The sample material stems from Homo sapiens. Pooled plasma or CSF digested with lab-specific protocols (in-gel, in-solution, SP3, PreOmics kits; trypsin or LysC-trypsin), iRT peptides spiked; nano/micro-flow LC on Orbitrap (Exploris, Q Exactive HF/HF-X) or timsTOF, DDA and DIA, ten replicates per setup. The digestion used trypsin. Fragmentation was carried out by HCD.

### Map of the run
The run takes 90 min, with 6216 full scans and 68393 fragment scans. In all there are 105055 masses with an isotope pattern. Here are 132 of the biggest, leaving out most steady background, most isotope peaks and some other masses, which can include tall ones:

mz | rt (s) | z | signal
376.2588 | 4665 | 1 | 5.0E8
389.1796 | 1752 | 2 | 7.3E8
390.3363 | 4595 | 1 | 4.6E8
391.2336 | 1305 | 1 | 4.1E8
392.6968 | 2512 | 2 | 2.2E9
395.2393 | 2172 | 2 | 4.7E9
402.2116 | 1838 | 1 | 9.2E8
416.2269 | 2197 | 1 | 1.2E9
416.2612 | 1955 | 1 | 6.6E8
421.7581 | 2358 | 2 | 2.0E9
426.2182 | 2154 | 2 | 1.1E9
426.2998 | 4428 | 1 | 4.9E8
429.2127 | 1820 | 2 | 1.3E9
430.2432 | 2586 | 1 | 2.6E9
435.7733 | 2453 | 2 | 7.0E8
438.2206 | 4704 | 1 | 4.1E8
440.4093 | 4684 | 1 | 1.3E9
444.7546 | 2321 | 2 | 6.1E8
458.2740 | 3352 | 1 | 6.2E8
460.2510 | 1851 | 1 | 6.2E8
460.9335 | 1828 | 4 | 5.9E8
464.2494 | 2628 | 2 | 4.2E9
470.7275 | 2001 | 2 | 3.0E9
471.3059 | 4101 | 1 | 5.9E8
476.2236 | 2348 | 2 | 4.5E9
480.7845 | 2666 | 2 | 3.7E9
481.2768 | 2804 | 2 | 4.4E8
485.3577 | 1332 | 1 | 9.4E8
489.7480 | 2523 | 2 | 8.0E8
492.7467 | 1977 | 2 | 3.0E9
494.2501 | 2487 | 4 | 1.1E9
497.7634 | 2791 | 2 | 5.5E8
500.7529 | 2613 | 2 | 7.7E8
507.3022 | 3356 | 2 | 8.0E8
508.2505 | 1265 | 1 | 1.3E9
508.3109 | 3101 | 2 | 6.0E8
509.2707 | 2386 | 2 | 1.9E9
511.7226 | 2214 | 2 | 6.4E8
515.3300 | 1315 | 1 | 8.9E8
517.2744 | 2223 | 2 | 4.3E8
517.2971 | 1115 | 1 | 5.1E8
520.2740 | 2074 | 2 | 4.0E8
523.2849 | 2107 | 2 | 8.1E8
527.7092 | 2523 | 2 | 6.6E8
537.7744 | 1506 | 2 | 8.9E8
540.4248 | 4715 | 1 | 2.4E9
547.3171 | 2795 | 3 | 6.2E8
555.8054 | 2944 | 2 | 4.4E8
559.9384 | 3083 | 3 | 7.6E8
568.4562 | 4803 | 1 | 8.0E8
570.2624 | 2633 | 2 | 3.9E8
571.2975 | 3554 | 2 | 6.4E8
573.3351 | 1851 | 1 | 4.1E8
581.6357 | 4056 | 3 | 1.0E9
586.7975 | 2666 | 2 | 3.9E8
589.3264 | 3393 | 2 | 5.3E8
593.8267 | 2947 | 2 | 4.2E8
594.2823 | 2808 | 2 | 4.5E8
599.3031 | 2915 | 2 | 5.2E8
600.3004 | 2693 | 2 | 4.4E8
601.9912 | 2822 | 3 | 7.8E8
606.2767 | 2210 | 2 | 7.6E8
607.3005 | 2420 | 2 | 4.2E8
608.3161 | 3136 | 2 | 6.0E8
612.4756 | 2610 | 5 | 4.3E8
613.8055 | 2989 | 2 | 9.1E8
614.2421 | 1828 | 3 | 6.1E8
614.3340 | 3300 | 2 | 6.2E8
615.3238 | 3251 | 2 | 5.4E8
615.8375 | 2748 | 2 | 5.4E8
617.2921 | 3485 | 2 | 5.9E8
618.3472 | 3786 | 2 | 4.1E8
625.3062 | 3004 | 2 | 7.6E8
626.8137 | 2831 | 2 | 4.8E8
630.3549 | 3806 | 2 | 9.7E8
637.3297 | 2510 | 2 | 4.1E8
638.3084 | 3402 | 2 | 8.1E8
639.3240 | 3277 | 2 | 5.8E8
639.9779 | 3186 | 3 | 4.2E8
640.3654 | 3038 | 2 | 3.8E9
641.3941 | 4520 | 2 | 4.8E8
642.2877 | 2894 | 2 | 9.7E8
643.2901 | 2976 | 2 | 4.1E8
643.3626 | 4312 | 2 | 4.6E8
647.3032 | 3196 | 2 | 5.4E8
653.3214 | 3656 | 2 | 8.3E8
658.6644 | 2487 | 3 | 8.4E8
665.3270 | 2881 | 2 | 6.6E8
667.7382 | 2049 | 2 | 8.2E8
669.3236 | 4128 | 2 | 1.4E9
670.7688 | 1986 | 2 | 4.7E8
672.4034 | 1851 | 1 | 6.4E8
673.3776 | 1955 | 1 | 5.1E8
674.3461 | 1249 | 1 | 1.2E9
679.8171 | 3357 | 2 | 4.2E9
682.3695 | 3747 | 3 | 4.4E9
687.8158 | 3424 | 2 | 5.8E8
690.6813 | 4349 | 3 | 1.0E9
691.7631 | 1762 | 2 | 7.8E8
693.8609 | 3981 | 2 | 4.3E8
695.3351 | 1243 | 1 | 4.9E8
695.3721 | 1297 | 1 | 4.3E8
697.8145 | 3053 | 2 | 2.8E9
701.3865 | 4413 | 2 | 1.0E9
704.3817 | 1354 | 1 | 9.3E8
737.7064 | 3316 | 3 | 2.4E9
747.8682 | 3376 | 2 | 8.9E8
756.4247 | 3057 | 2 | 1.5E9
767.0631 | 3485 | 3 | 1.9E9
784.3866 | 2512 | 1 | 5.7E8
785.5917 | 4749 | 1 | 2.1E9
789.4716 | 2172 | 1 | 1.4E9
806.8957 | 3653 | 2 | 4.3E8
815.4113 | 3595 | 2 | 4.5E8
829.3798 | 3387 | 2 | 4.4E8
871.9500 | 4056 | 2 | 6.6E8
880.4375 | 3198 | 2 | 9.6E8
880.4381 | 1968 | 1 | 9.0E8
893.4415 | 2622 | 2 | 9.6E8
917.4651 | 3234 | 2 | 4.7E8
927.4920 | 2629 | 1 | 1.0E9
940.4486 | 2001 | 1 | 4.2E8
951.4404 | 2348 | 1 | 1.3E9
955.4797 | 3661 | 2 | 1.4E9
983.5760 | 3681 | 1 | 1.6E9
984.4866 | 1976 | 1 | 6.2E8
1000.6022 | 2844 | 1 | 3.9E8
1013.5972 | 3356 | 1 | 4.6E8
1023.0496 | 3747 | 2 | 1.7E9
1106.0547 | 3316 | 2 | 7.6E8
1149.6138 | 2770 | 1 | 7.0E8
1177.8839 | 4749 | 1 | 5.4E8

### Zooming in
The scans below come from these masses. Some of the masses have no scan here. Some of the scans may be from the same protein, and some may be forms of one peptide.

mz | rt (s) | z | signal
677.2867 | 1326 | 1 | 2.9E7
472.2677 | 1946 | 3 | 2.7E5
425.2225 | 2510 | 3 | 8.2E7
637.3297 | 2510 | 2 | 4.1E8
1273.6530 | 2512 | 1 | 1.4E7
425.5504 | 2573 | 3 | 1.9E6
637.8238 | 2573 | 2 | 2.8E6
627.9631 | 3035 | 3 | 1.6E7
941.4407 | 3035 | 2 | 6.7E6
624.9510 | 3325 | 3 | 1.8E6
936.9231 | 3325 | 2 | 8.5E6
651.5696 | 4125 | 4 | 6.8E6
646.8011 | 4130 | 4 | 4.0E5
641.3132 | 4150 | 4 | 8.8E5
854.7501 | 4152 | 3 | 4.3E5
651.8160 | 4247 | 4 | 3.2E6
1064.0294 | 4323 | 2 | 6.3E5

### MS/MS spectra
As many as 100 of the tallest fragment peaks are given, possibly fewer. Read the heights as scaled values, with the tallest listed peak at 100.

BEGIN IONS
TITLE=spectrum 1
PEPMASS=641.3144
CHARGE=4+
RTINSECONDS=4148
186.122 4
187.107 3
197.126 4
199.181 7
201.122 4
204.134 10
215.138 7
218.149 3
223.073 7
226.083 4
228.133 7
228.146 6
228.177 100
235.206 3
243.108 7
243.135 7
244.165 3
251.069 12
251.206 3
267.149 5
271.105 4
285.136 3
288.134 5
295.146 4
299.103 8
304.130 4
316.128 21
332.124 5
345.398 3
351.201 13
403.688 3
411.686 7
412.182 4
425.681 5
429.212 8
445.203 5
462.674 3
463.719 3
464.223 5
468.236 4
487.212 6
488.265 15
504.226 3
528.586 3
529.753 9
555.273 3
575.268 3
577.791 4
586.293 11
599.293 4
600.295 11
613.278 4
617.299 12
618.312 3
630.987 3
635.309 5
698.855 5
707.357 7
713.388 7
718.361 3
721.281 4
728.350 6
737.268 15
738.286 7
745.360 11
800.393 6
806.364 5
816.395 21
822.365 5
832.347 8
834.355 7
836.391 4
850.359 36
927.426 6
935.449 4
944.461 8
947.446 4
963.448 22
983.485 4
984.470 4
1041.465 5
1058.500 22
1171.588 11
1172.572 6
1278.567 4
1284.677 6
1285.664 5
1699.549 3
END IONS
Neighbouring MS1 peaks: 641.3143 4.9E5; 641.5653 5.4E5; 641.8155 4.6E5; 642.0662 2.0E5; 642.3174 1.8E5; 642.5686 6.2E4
Top hit: SM(diox)GGKEDLIWELLNQAQEHFGK 0.85
Protein: Serotransferrin (TF, P02787)
Fragment ions: y2-H2O 186.122 | y2-NH3 187.107 | y2 204.134 | int. EL-CO 215.138 | a2 223.073 | int. LN 228.133 | int. NQ 243.108 | int. EL 243.135 | b2 251.069 | int. HF 285.136 | int. WE-CO 288.134 | int. WE 316.128 | y3 351.201 | b8^2+ 425.681 | int. IWE 429.212 | y8-H2O^2+ 463.719 | y8-NH3^2+ 464.223 | y4 488.265 | y9^2+ 529.753 | b10^2+ 575.268 | y10-NH3^2+ 577.791 | y10^2+ 586.293 | y5-H2O 599.293 | y5 617.299 | y12-NH3^2+ 698.855 | y12^2+ 707.357 | b7 737.268 | y6 745.360 | y13^2+ 800.393 | y7 816.395 | a8 822.365 | b8-H2O 832.347 | b8 850.359 | y8-NH3 927.426 | a9 935.449 | y8 944.461 | b9 963.448 | y9-NH3 1041.465 | y9 1058.500 | y10 1171.588 | b11 1278.567 | y11 1284.677

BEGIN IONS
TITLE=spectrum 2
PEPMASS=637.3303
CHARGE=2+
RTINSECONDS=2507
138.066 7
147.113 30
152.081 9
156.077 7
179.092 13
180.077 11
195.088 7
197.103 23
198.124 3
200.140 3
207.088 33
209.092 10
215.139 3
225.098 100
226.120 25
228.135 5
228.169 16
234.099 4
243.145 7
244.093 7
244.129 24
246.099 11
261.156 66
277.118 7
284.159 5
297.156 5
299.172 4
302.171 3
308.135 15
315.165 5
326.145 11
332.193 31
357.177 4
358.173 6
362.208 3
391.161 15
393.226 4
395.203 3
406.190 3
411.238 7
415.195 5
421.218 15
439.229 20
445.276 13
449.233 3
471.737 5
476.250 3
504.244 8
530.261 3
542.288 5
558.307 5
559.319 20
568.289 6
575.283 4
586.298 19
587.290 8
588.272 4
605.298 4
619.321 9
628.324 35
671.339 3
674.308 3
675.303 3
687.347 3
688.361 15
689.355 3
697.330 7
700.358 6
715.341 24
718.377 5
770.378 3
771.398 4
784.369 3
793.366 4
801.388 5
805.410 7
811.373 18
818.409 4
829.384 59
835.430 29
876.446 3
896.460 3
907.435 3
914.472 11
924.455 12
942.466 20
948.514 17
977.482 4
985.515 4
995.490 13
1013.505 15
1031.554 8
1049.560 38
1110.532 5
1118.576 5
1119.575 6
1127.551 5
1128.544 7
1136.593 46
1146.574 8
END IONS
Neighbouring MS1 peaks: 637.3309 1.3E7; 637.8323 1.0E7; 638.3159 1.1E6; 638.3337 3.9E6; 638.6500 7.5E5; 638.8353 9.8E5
Top hit: HSTIFENLANK 0.99
Protein: Serotransferrin (TF, P02787)
Fragment ions: y1 147.113 | a2 197.103 | int. NL-CO 200.140 | b2-H2O 207.088 | int. TI 215.139 | b2 225.098 | int. NL 228.135 | y2-H2O 243.145 | int. EN 244.093 | y2-NH3 244.129 | y2 261.156 | int. FE 277.118 | int. STI-H2O 284.159 | int. NLA 299.172 | int. STI 302.171 | b3-H2O 308.135 | y3-NH3 315.165 | b3 326.145 | y3 332.193 | int. ENL 357.177 | b6^2+ 358.173 | int. TIF 362.208 | int. FEN 391.161 | b7-H2O^2+ 406.190 | a4 411.238 | b7^2+ 415.195 | b4-H2O 421.218 | b4 439.229 | y4 445.276 | b8^2+ 471.737 | int. IFEN 504.244 | y5-NH3 542.288 | y5 559.319 | b5-H2O 568.289 | b5 586.298 | prec-H2O^2+ 628.324 | y6-NH3 671.339 | a6 687.347 | y6 688.361 | b6-H2O 697.330 | b6 715.341 | a7 801.388 | b7-H2O 811.373 | y7-NH3 818.409 | b7 829.384 | y7 835.430 | a8 914.472 | b8-H2O 924.455 | b8 942.466 | y8 948.514 | a9 985.515 | b9-H2O 995.490 | b9 1013.505 | y9-H2O 1031.554 | y9 1049.560 | y10-H2O 1118.576 | y10-NH3 1119.575 | b10 1127.551 | y10 1136.593

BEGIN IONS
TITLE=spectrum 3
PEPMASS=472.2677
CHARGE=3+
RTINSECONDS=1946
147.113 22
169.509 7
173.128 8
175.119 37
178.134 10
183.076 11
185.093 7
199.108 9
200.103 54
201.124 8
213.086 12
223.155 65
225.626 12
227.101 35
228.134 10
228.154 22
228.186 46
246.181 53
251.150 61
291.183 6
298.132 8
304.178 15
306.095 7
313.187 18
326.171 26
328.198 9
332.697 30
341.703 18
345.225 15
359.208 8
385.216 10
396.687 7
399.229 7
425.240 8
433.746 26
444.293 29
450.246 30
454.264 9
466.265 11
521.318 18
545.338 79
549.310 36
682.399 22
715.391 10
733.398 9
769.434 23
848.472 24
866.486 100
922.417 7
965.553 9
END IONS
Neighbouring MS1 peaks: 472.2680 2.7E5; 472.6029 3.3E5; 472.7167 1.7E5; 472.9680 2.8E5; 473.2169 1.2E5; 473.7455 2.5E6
Top hit: HLAQVPSHTVVAR 0.99
Protein: Serotransferrin (TF, P02787)
Fragment ions: int. TV-CO 173.128 | y1 175.119 | int. PS 185.093 | int. AQ 200.103 | int. TV 201.124 | a2 223.155 | b4^2+ 225.626 | int. QV 228.134 | b2 251.150 | b3-H2O 304.178 | int. LAQ 313.187 | y3-NH3 328.198 | y6-H2O^2+ 332.697 | y6^2+ 341.703 | y3 345.225 | y7^2+ 385.216 | y8^2+ 433.746 | y4 444.293 | b4 450.246 | prec-H2O^3+ 466.265 | a5 521.318 | y5 545.338 | b5 549.310 | y6 682.399 | b7-H2O 715.391 | b7 733.398 | y7 769.434 | y8-H2O 848.472 | y8 866.486 | y9 965.553

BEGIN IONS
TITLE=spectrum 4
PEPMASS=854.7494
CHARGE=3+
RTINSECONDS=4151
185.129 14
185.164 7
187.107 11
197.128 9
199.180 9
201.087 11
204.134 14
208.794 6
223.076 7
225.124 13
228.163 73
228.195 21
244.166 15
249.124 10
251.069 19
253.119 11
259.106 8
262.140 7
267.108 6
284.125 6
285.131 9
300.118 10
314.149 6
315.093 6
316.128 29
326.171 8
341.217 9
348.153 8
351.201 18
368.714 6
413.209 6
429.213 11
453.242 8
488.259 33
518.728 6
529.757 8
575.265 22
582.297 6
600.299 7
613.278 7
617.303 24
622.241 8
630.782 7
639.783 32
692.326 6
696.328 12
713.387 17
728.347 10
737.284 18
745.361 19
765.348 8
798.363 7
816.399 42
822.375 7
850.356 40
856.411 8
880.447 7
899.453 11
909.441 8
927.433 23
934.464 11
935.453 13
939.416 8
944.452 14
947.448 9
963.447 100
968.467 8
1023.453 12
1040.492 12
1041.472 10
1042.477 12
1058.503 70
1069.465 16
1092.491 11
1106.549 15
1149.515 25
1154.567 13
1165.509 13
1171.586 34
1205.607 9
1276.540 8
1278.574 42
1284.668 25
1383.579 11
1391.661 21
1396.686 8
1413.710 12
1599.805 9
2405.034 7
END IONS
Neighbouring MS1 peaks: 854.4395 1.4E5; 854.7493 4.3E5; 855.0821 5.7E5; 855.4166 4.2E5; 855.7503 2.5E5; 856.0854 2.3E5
Same neutral mass as scan 1, in a different charge state and at about the same time. The peaks in common include scan 1's y5, y6, y7, y8, y9, y9^2+, y10 and y11.
Top hit: SM(diox)GGKEDLIWELLNQAQEHFGK 0.85
Protein: Serotransferrin (TF, P02787)
Fragment ions: y2-NH3 187.107 | y2 204.134 | a2 223.076 | b2 251.069 | int. EH 267.108 | int. HF 285.131 | int. WE 316.128 | int. LLN 341.217 | y3 351.201 | int. IWE 429.213 | y4 488.259 | y9^2+ 529.757 | b10^2+ 575.265 | y5 617.303 | b6 622.241 | b11-H2O^2+ 630.782 | b11^2+ 639.783 | b12^2+ 696.328 | y6-NH3 728.347 | b7 737.284 | y6 745.361 | y7 816.399 | b8 850.356 | b16^2+ 909.441 | y8-NH3 927.433 | a9 935.453 | y8 944.452 | b9 963.447 | y9-H2O 1040.492 | y9-NH3 1041.472 | y9-NH3 iso1 1042.477 | y9 1058.503 | b10 1149.515 | y10-NH3 1154.567 | y10 1171.586 | b11 1278.574 | y11 1284.668 | b12 1391.661 | y12-NH3 1396.686 | y12 1413.710 | y13 1599.805

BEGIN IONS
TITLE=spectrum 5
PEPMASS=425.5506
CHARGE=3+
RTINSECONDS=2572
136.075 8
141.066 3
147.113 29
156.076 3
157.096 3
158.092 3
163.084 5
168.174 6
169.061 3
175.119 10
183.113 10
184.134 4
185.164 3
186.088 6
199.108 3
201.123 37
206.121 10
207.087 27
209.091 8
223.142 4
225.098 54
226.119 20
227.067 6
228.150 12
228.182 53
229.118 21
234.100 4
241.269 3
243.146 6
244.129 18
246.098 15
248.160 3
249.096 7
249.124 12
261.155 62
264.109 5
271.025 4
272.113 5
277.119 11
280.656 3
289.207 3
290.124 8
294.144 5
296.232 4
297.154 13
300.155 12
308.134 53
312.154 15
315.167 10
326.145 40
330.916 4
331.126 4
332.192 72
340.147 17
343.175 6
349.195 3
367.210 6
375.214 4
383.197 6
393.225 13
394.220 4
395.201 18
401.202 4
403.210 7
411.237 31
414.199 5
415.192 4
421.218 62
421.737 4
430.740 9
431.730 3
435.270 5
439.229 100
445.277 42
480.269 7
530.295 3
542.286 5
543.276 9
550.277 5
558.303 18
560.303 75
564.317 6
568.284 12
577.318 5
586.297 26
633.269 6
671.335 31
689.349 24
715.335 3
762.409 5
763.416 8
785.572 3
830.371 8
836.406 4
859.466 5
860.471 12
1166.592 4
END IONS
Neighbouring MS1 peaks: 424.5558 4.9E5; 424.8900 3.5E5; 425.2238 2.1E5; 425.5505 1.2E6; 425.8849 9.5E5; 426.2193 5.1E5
Compared with scan 2, this peptide measures about 0.98 Da heavier. Shared peaks include that scan's b3, b4, b5, b6, y1, y2, y3 and y4. Shifted by that mass: that scan's b7 to 830.371, y5 to 560.303, y6 to 689.349, y7 to 836.406.
Top hit: HSTIFEN(deam)LANK 0.99
Protein: Serotransferrin (TF, P02787)
Fragment ions: y1 147.113 | int. AN-CO 158.092 | int. AN 186.088 | int. N(deam)L-CO 201.123 | b2-H2O 207.087 | y4^2+ 223.142 | b2 225.098 | int. N(deam)L 229.118 | y2-H2O 243.146 | y2-NH3 244.129 | int. FE-CO 249.124 | y2 261.155 | int. FE 277.119 | y5^2+ 280.656 | int. N(deam)LA 300.155 | b3-H2O 308.134 | y3-NH3 315.167 | b3 326.145 | y3 332.192 | a4 411.237 | int. N(deam)LAN 414.199 | b4-H2O 421.218 | b4 439.229 | y4 445.277 | y5-NH3 543.276 | a5 558.303 | y5 560.303 | b5-H2O 568.284 | b5 586.297 | y6-H2O 671.335 | y6 689.349 | b6 715.335 | b7 830.371 | y7 836.406

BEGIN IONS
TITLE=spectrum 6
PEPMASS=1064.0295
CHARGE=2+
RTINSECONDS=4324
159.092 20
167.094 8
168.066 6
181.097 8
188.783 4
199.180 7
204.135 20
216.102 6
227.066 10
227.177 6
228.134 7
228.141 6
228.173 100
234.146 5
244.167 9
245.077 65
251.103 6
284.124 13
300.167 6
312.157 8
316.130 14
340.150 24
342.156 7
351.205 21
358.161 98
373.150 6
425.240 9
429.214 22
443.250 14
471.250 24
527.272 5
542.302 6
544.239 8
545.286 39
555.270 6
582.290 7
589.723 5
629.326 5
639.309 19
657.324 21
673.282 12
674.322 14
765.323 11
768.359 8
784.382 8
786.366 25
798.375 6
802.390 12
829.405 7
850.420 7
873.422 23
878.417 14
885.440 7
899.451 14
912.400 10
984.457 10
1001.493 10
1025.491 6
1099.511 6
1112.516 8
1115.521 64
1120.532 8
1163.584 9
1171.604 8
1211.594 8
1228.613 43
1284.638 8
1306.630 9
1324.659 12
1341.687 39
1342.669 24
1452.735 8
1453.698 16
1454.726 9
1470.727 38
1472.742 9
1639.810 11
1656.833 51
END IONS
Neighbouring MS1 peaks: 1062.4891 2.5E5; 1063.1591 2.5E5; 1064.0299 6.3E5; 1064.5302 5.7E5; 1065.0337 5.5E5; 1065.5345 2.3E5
Top hit: EDLIWELLNQAQEH(cam)FGK 0.75
Protein: Serotransferrin (TF, P02787), if the peptide is right
Fragment ions: imm(W) 159.092 | int. LI-CO 199.180 | y2 204.135 | b2-H2O 227.066 | int. LI 227.177 | int. LN 228.134 | b2 245.077 | int. WE 316.130 | b3-H2O 340.150 | int. H(cam)F 342.156 | y3 351.205 | b3 358.161 | int. IWE 429.214 | a4 443.250 | b4 471.250 | y4-H2O 527.272 | int. LIWE 542.302 | y4 545.286 | a5 629.326 | b5-H2O 639.309 | b5 657.324 | y5 674.322 | b6-H2O 768.359 | y6-H2O 784.382 | b6 786.366 | y6 802.390 | y7 873.422 | y14^2+ 885.440 | b7 899.451 | y8-NH3 984.457 | y8 1001.493 | y9 1115.521 | y10-NH3 1211.594 | y10 1228.613 | y11-NH3 1324.659 | y11 1341.687 | y12-H2O 1452.735 | y12-NH3 1453.698 | y12 1470.727 | y13-NH3 1639.810 | y13 1656.833

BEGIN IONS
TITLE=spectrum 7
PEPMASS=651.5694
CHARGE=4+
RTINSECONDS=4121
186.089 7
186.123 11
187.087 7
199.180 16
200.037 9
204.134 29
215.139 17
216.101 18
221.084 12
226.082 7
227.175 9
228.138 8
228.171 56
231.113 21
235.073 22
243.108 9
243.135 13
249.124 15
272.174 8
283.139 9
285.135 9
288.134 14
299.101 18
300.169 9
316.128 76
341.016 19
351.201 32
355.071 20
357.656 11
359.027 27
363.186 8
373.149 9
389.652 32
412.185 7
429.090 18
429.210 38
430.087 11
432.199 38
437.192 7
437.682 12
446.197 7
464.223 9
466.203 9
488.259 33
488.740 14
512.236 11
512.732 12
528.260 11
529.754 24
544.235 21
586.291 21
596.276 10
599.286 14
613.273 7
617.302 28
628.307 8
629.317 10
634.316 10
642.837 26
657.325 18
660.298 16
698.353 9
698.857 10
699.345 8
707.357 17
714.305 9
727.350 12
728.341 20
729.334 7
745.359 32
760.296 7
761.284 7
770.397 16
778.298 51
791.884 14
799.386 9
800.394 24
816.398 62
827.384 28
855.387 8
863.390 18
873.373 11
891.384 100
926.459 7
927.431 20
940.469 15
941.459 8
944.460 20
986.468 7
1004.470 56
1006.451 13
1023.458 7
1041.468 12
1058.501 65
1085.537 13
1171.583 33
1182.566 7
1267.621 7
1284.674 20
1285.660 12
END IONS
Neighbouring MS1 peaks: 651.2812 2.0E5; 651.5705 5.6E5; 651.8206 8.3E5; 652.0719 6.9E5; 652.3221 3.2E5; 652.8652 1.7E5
Against scan 1, the neutral mass is about 41.02 Da heavier. Recurring here: scan 1's y8, y9, y9^2+, y10, y10^2+, y11, y12^2+ and y13^2+. Moved by the same mass, divided by the ion's charge: scan 1's b7 to 778.298, b8 to 891.384, b8^2+ to 446.197, b9 to 1004.470.
Top hit: SM(ox)GGK(cam)EDLIWELLNQAQEHFGK 0.60; alternatively SM(ox)GGKE(cam)DLIWELLNQAQEHFGK 0.05; alternatively SM(ox)GGKED(cam)LIWELLNQAQEHFGK 0.05
Protein: Serotransferrin (TF, P02787), if the peptide is right
Fragment ions under the best match: y2-H2O 186.123 | int. LI-CO 199.180 | y2 204.134 | int. EL-CO 215.139 | int. LI 227.175 | b2 235.073 | int. NQ 243.108 | int. EL 243.135 | y6^3+ 249.124 | int. IW-CO 272.174 | int. HF 285.135 | int. WE-CO 288.134 | int. IW 300.169 | int. WE 316.128 | y3 351.201 | b7^2+ 389.652 | int. IWE 429.210 | b8-H2O^2+ 437.192 | b8-NH3^2+ 437.682 | b8^2+ 446.197 | y8-NH3^2+ 464.223 | int. AQEH 466.203 | y4 488.259 | y9^2+ 529.754 | y10^2+ 586.291 | y5-H2O 599.286 | y5 617.302 | y11-NH3^2+ 634.316 | y11^2+ 642.837 | b11^2+ 660.298 | y12-H2O^2+ 698.353 | y12-H2O^2+ iso1 698.857 | y12^2+ 707.357 | b7-CH4SO 714.305 | y6-H2O 727.350 | y6-NH3 728.341 | y6 745.359 | b7-H2O 760.296 | b7 778.298 | y13-NH3^2+ 791.884 | y13^2+ 800.394 | y7 816.398 | b8-CH4SO 827.384 | a8 863.390 | b8-H2O 873.373 | b8 891.384 | y8-NH3 927.431 | b9-CH4SO 940.469 | y8 944.460 | b9-H2O 986.468 | b9 1004.470 | y9-NH3 1041.468 | y9 1058.501 | y10 1171.583 | y11 1284.674

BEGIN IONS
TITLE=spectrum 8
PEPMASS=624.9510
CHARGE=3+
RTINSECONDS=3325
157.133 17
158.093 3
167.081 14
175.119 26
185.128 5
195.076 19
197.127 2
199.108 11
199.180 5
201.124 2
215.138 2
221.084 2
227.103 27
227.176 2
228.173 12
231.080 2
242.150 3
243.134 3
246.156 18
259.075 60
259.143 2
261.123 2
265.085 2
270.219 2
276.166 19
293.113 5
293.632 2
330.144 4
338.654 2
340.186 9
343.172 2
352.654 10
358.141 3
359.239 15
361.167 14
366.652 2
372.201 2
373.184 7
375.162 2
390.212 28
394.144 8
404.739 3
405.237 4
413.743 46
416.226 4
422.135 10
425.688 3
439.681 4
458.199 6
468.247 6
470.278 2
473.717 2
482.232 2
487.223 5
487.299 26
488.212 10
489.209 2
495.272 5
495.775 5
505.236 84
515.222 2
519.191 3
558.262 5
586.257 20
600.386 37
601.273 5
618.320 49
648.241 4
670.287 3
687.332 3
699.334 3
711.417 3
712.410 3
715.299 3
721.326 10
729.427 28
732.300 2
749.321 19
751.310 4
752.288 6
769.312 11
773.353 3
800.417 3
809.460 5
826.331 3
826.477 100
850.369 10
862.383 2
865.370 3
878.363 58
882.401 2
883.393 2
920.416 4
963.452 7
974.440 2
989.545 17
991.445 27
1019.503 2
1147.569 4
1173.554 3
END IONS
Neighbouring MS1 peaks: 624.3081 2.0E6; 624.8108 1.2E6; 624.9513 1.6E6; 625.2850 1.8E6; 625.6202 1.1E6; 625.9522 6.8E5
Top hit: ADRDQYELLC(triox)LDNTR 0.90
Protein: Serotransferrin (TF, P02787)
Fragment ions: y1-NH3 158.093 | y1 175.119 | y2-NH3 259.143 | y2 276.166 | b5^2+ 293.632 | b3 343.172 | b6-NH3^2+ 366.652 | y3-H2O 372.201 | y3-NH3 373.184 | b6^2+ 375.162 | y3 390.212 | b7^2+ 439.681 | b4 458.199 | y4-H2O 487.223 | y4-NH3 488.212 | y4 505.236 | int. DRDQ 515.222 | a5 558.262 | b5 586.257 | y14^3+ 601.273 | y5 618.320 | a6 721.326 | b6-NH3 732.300 | b6 749.321 | y6-H2O 751.310 | y6-NH3 752.288 | y6 769.312 | a7 850.369 | y7-NH3 865.370 | b7 878.363 | y7 882.401 | a8 963.452 | b8 991.445

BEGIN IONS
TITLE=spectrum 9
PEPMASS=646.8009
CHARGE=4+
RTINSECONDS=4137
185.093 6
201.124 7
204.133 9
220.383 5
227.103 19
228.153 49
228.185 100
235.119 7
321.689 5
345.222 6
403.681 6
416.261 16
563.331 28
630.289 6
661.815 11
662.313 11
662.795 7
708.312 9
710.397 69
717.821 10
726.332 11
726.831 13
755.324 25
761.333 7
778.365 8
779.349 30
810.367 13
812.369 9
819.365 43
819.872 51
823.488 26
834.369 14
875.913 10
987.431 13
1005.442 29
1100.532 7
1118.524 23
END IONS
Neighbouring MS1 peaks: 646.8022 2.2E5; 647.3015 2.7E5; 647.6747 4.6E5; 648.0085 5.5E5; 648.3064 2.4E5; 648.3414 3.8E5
Top hit: SM(ox)GGKEDLIWELLNQAQEHFGK with a calcium ion in place of two protons (+37.947 Da); the site is not settled 0.40
Protein: Serotransferrin (TF, P02787), if the peptide is right
Fragment ions: y2 204.133 | y11^2+ 661.815 | y11^2+ iso1 662.313 | y12-NH3^2+ 717.821 | y12^2+ 726.332 | y12^2+ iso1 726.831 | y13-H2O^2+ 810.367 | y13^2+ 819.365 | y13^2+ iso1 819.872 | b8 834.369 | y14^2+ 875.913 | y18^2+ 1118.524

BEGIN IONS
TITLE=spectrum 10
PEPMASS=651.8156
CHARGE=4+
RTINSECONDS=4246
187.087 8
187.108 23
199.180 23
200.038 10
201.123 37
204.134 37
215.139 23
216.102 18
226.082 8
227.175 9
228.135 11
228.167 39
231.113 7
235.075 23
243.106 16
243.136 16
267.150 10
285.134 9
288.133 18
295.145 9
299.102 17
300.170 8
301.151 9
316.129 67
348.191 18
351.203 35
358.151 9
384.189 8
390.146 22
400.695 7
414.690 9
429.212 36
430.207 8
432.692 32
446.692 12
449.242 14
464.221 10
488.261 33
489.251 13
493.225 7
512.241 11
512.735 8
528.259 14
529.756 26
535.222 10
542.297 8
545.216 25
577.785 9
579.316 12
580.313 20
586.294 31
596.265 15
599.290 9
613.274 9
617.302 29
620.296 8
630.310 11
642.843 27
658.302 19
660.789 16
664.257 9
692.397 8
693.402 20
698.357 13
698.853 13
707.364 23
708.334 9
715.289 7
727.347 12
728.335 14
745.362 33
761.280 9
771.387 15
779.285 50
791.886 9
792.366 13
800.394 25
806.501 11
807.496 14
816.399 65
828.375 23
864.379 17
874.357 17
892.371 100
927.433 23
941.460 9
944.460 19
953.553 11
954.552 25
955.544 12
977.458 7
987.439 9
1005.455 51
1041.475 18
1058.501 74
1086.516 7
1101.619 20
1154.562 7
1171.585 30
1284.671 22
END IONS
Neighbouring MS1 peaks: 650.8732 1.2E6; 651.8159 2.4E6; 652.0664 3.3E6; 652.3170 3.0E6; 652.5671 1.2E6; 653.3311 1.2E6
Relative to scan 1, this peptide measures about 42.00 Da heavier. Recurring here: that scan's y8, y9, y9^2+, y10, y10^2+, y11, y12^2+ and y13^2+. Moved by the same mass, divided by the ion's charge: that scan's b7 to 779.285, b8 to 892.371, b8^2+ to 446.692, b9 to 1005.455, b10^2+ to 596.265.
Top hit: SM(ox)GGK(cm)EDLIWELLNQAQEHFGK 0.70
Protein: Serotransferrin (TF, P02787), if the peptide is right
Fragment ions: y2-NH3 187.108 | int. LI-CO 199.180 | y2 204.134 | int. EL-CO 215.139 | int. LI 227.175 | int. LN 228.135 | b2 235.075 | int. NQ 243.106 | int. EL 243.136 | int. HF 285.134 | int. WE-CO 288.133 | int. IW 300.170 | int. GGK(cm) 301.151 | int. WE 316.129 | y3 351.203 | b7^2+ 390.146 | int. IWE 429.212 | b8^2+ 446.692 | y8-NH3^2+ 464.221 | y4 488.261 | y9^2+ 529.756 | b5 535.222 | int. LIWE 542.297 | y10-NH3^2+ 577.785 | y10^2+ 586.294 | b10^2+ 596.265 | y5-H2O 599.290 | y5 617.302 | y11^2+ 642.843 | b11^2+ 660.789 | b6 664.257 | y12-H2O^2+ 698.357 | y12-NH3^2+ 698.853 | y12^2+ 707.364 | b12-H2O^2+ 708.334 | b7-CH4SO 715.289 | y6-H2O 727.347 | y6-NH3 728.335 | y6 745.362 | b7-H2O 761.280 | b7 779.285 | y13-NH3^2+ 791.886 | y13^2+ 800.394 | y7 816.399 | b8-CH4SO 828.375 | a8 864.379 | b8-H2O 874.357 | b8 892.371 | y8-NH3 927.433 | b9-CH4SO 941.460 | y8 944.460 | a9 977.458 | b9-H2O 987.439 | b9 1005.455 | y9-NH3 1041.475 | y9 1058.501 | y10-NH3 1154.562 | y10 1171.585 | y11 1284.671

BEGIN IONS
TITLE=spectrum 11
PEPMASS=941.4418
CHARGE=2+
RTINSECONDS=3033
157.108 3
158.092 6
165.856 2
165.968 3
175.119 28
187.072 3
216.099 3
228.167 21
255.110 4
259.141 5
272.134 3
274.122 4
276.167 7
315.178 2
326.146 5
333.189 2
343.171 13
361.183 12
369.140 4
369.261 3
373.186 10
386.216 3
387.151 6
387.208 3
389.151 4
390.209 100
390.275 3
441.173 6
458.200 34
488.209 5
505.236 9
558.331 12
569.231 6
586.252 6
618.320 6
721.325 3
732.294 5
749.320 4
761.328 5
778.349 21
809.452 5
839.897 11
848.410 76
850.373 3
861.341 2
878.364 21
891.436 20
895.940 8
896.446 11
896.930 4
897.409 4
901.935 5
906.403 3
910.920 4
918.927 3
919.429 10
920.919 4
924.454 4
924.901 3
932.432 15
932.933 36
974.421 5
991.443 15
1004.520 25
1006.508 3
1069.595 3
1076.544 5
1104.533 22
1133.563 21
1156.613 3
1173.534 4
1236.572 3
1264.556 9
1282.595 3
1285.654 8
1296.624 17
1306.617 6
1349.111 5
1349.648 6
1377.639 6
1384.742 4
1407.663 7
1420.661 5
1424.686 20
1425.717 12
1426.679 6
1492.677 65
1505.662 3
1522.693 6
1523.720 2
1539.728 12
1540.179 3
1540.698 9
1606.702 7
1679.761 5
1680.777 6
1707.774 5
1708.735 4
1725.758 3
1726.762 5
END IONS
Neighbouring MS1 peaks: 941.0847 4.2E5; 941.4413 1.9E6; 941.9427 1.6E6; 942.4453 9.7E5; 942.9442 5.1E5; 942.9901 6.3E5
Relative to scan 8, this peptide measures about 9.04 Da heavier. The peaks in common include scan 8's b6, b7, b8, y1, y2, y3, y4 and y5. Moved by the same mass: scan 8's y6 to 778.349, y7 to 891.436.
Top hit: ADRDQYELLC(cam)LDNTR 0.99
Protein: Serotransferrin (TF, P02787)
Fragment ions: y1-H2O 157.108 | y1-NH3 158.092 | y1 175.119 | b2 187.072 | int. NT 216.099 | y2-NH3 259.141 | int. DR 272.134 | int. LC(cam) 274.122 | y2 276.167 | a3 315.178 | b3-NH3 326.146 | b3 343.171 | y3-NH3 373.186 | int. LLC(cam) 387.208 | int. C(cam)LD 389.151 | y3 390.209 | b4-NH3 441.173 | b4 458.200 | y4-NH3 488.209 | y4 505.236 | b5-NH3 569.231 | b5 586.252 | y5 618.320 | a6 721.325 | b6-NH3 732.294 | b6 749.320 | y6-NH3 761.328 | y6 778.349 | y13-NH3^2+ 839.897 | y13^2+ 848.410 | a7 850.373 | b7-NH3 861.341 | b7 878.364 | y7 891.436 | y14-NH3^2+ 897.409 | prec-H2O^2+ 932.432 | prec-NH3^2+ 932.933 | b8-NH3 974.421 | b8 991.443 | y8 1004.520 | a9 1076.544 | b9 1104.533 | y9 1133.563 | a10 1236.572 | b10 1264.556 | y10 1296.624 | a11 1349.648 | b11 1377.639 | y11-NH3 1407.663 | y11 1424.686 | b12 1492.677 | y12-NH3 1522.693 | b13 1606.702 | a14 1679.761 | a14 iso1 1680.777 | b14 1707.774

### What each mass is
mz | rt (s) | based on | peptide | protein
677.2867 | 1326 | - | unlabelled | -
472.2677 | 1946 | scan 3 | HLAQVPSHTVVAR | TF
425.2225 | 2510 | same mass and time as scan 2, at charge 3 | HSTIFENLANK | TF
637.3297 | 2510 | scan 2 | HSTIFENLANK | TF
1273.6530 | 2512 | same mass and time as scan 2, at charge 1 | HSTIFENLANK | TF
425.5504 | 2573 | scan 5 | HSTIFEN(deam)LANK | TF
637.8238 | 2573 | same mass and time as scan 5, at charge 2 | HSTIFEN(deam)LANK | TF
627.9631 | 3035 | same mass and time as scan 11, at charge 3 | ADRDQYELLC(cam)LDNTR | TF
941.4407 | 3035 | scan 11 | ADRDQYELLC(cam)LDNTR | TF
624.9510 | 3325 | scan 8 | ADRDQYELLC(triox)LDNTR | TF
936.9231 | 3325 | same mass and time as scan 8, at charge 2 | ADRDQYELLC(triox)LDNTR | TF
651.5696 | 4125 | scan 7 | SM(ox)GGK(cam)EDLIWELLNQAQEHFGK (uncertain) | TF, if the peptide is right
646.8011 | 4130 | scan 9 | SM(ox)GGKEDLIWELLNQAQEHFGK with a calcium ion in place of two protons (+37.947 Da) (unlocalised) (only a guess) | TF, if the peptide is right
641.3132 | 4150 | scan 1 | SM(diox)GGKEDLIWELLNQAQEHFGK | TF
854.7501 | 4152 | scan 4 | SM(diox)GGKEDLIWELLNQAQEHFGK | TF
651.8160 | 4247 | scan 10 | SM(ox)GGK(cm)EDLIWELLNQAQEHFGK (uncertain) | TF, if the peptide is right
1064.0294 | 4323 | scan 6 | EDLIWELLNQAQEH(cam)FGK (uncertain) | TF, if the peptide is right

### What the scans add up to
- Scans 1, 2, 3, 4, 5, 8 and 11: 4 peptides of Serotransferrin (TF, P02787). These scans cover residues 226-251 and 261-295 of its 698 residues. Scans 6, 7, 9 and 10 may belong here too.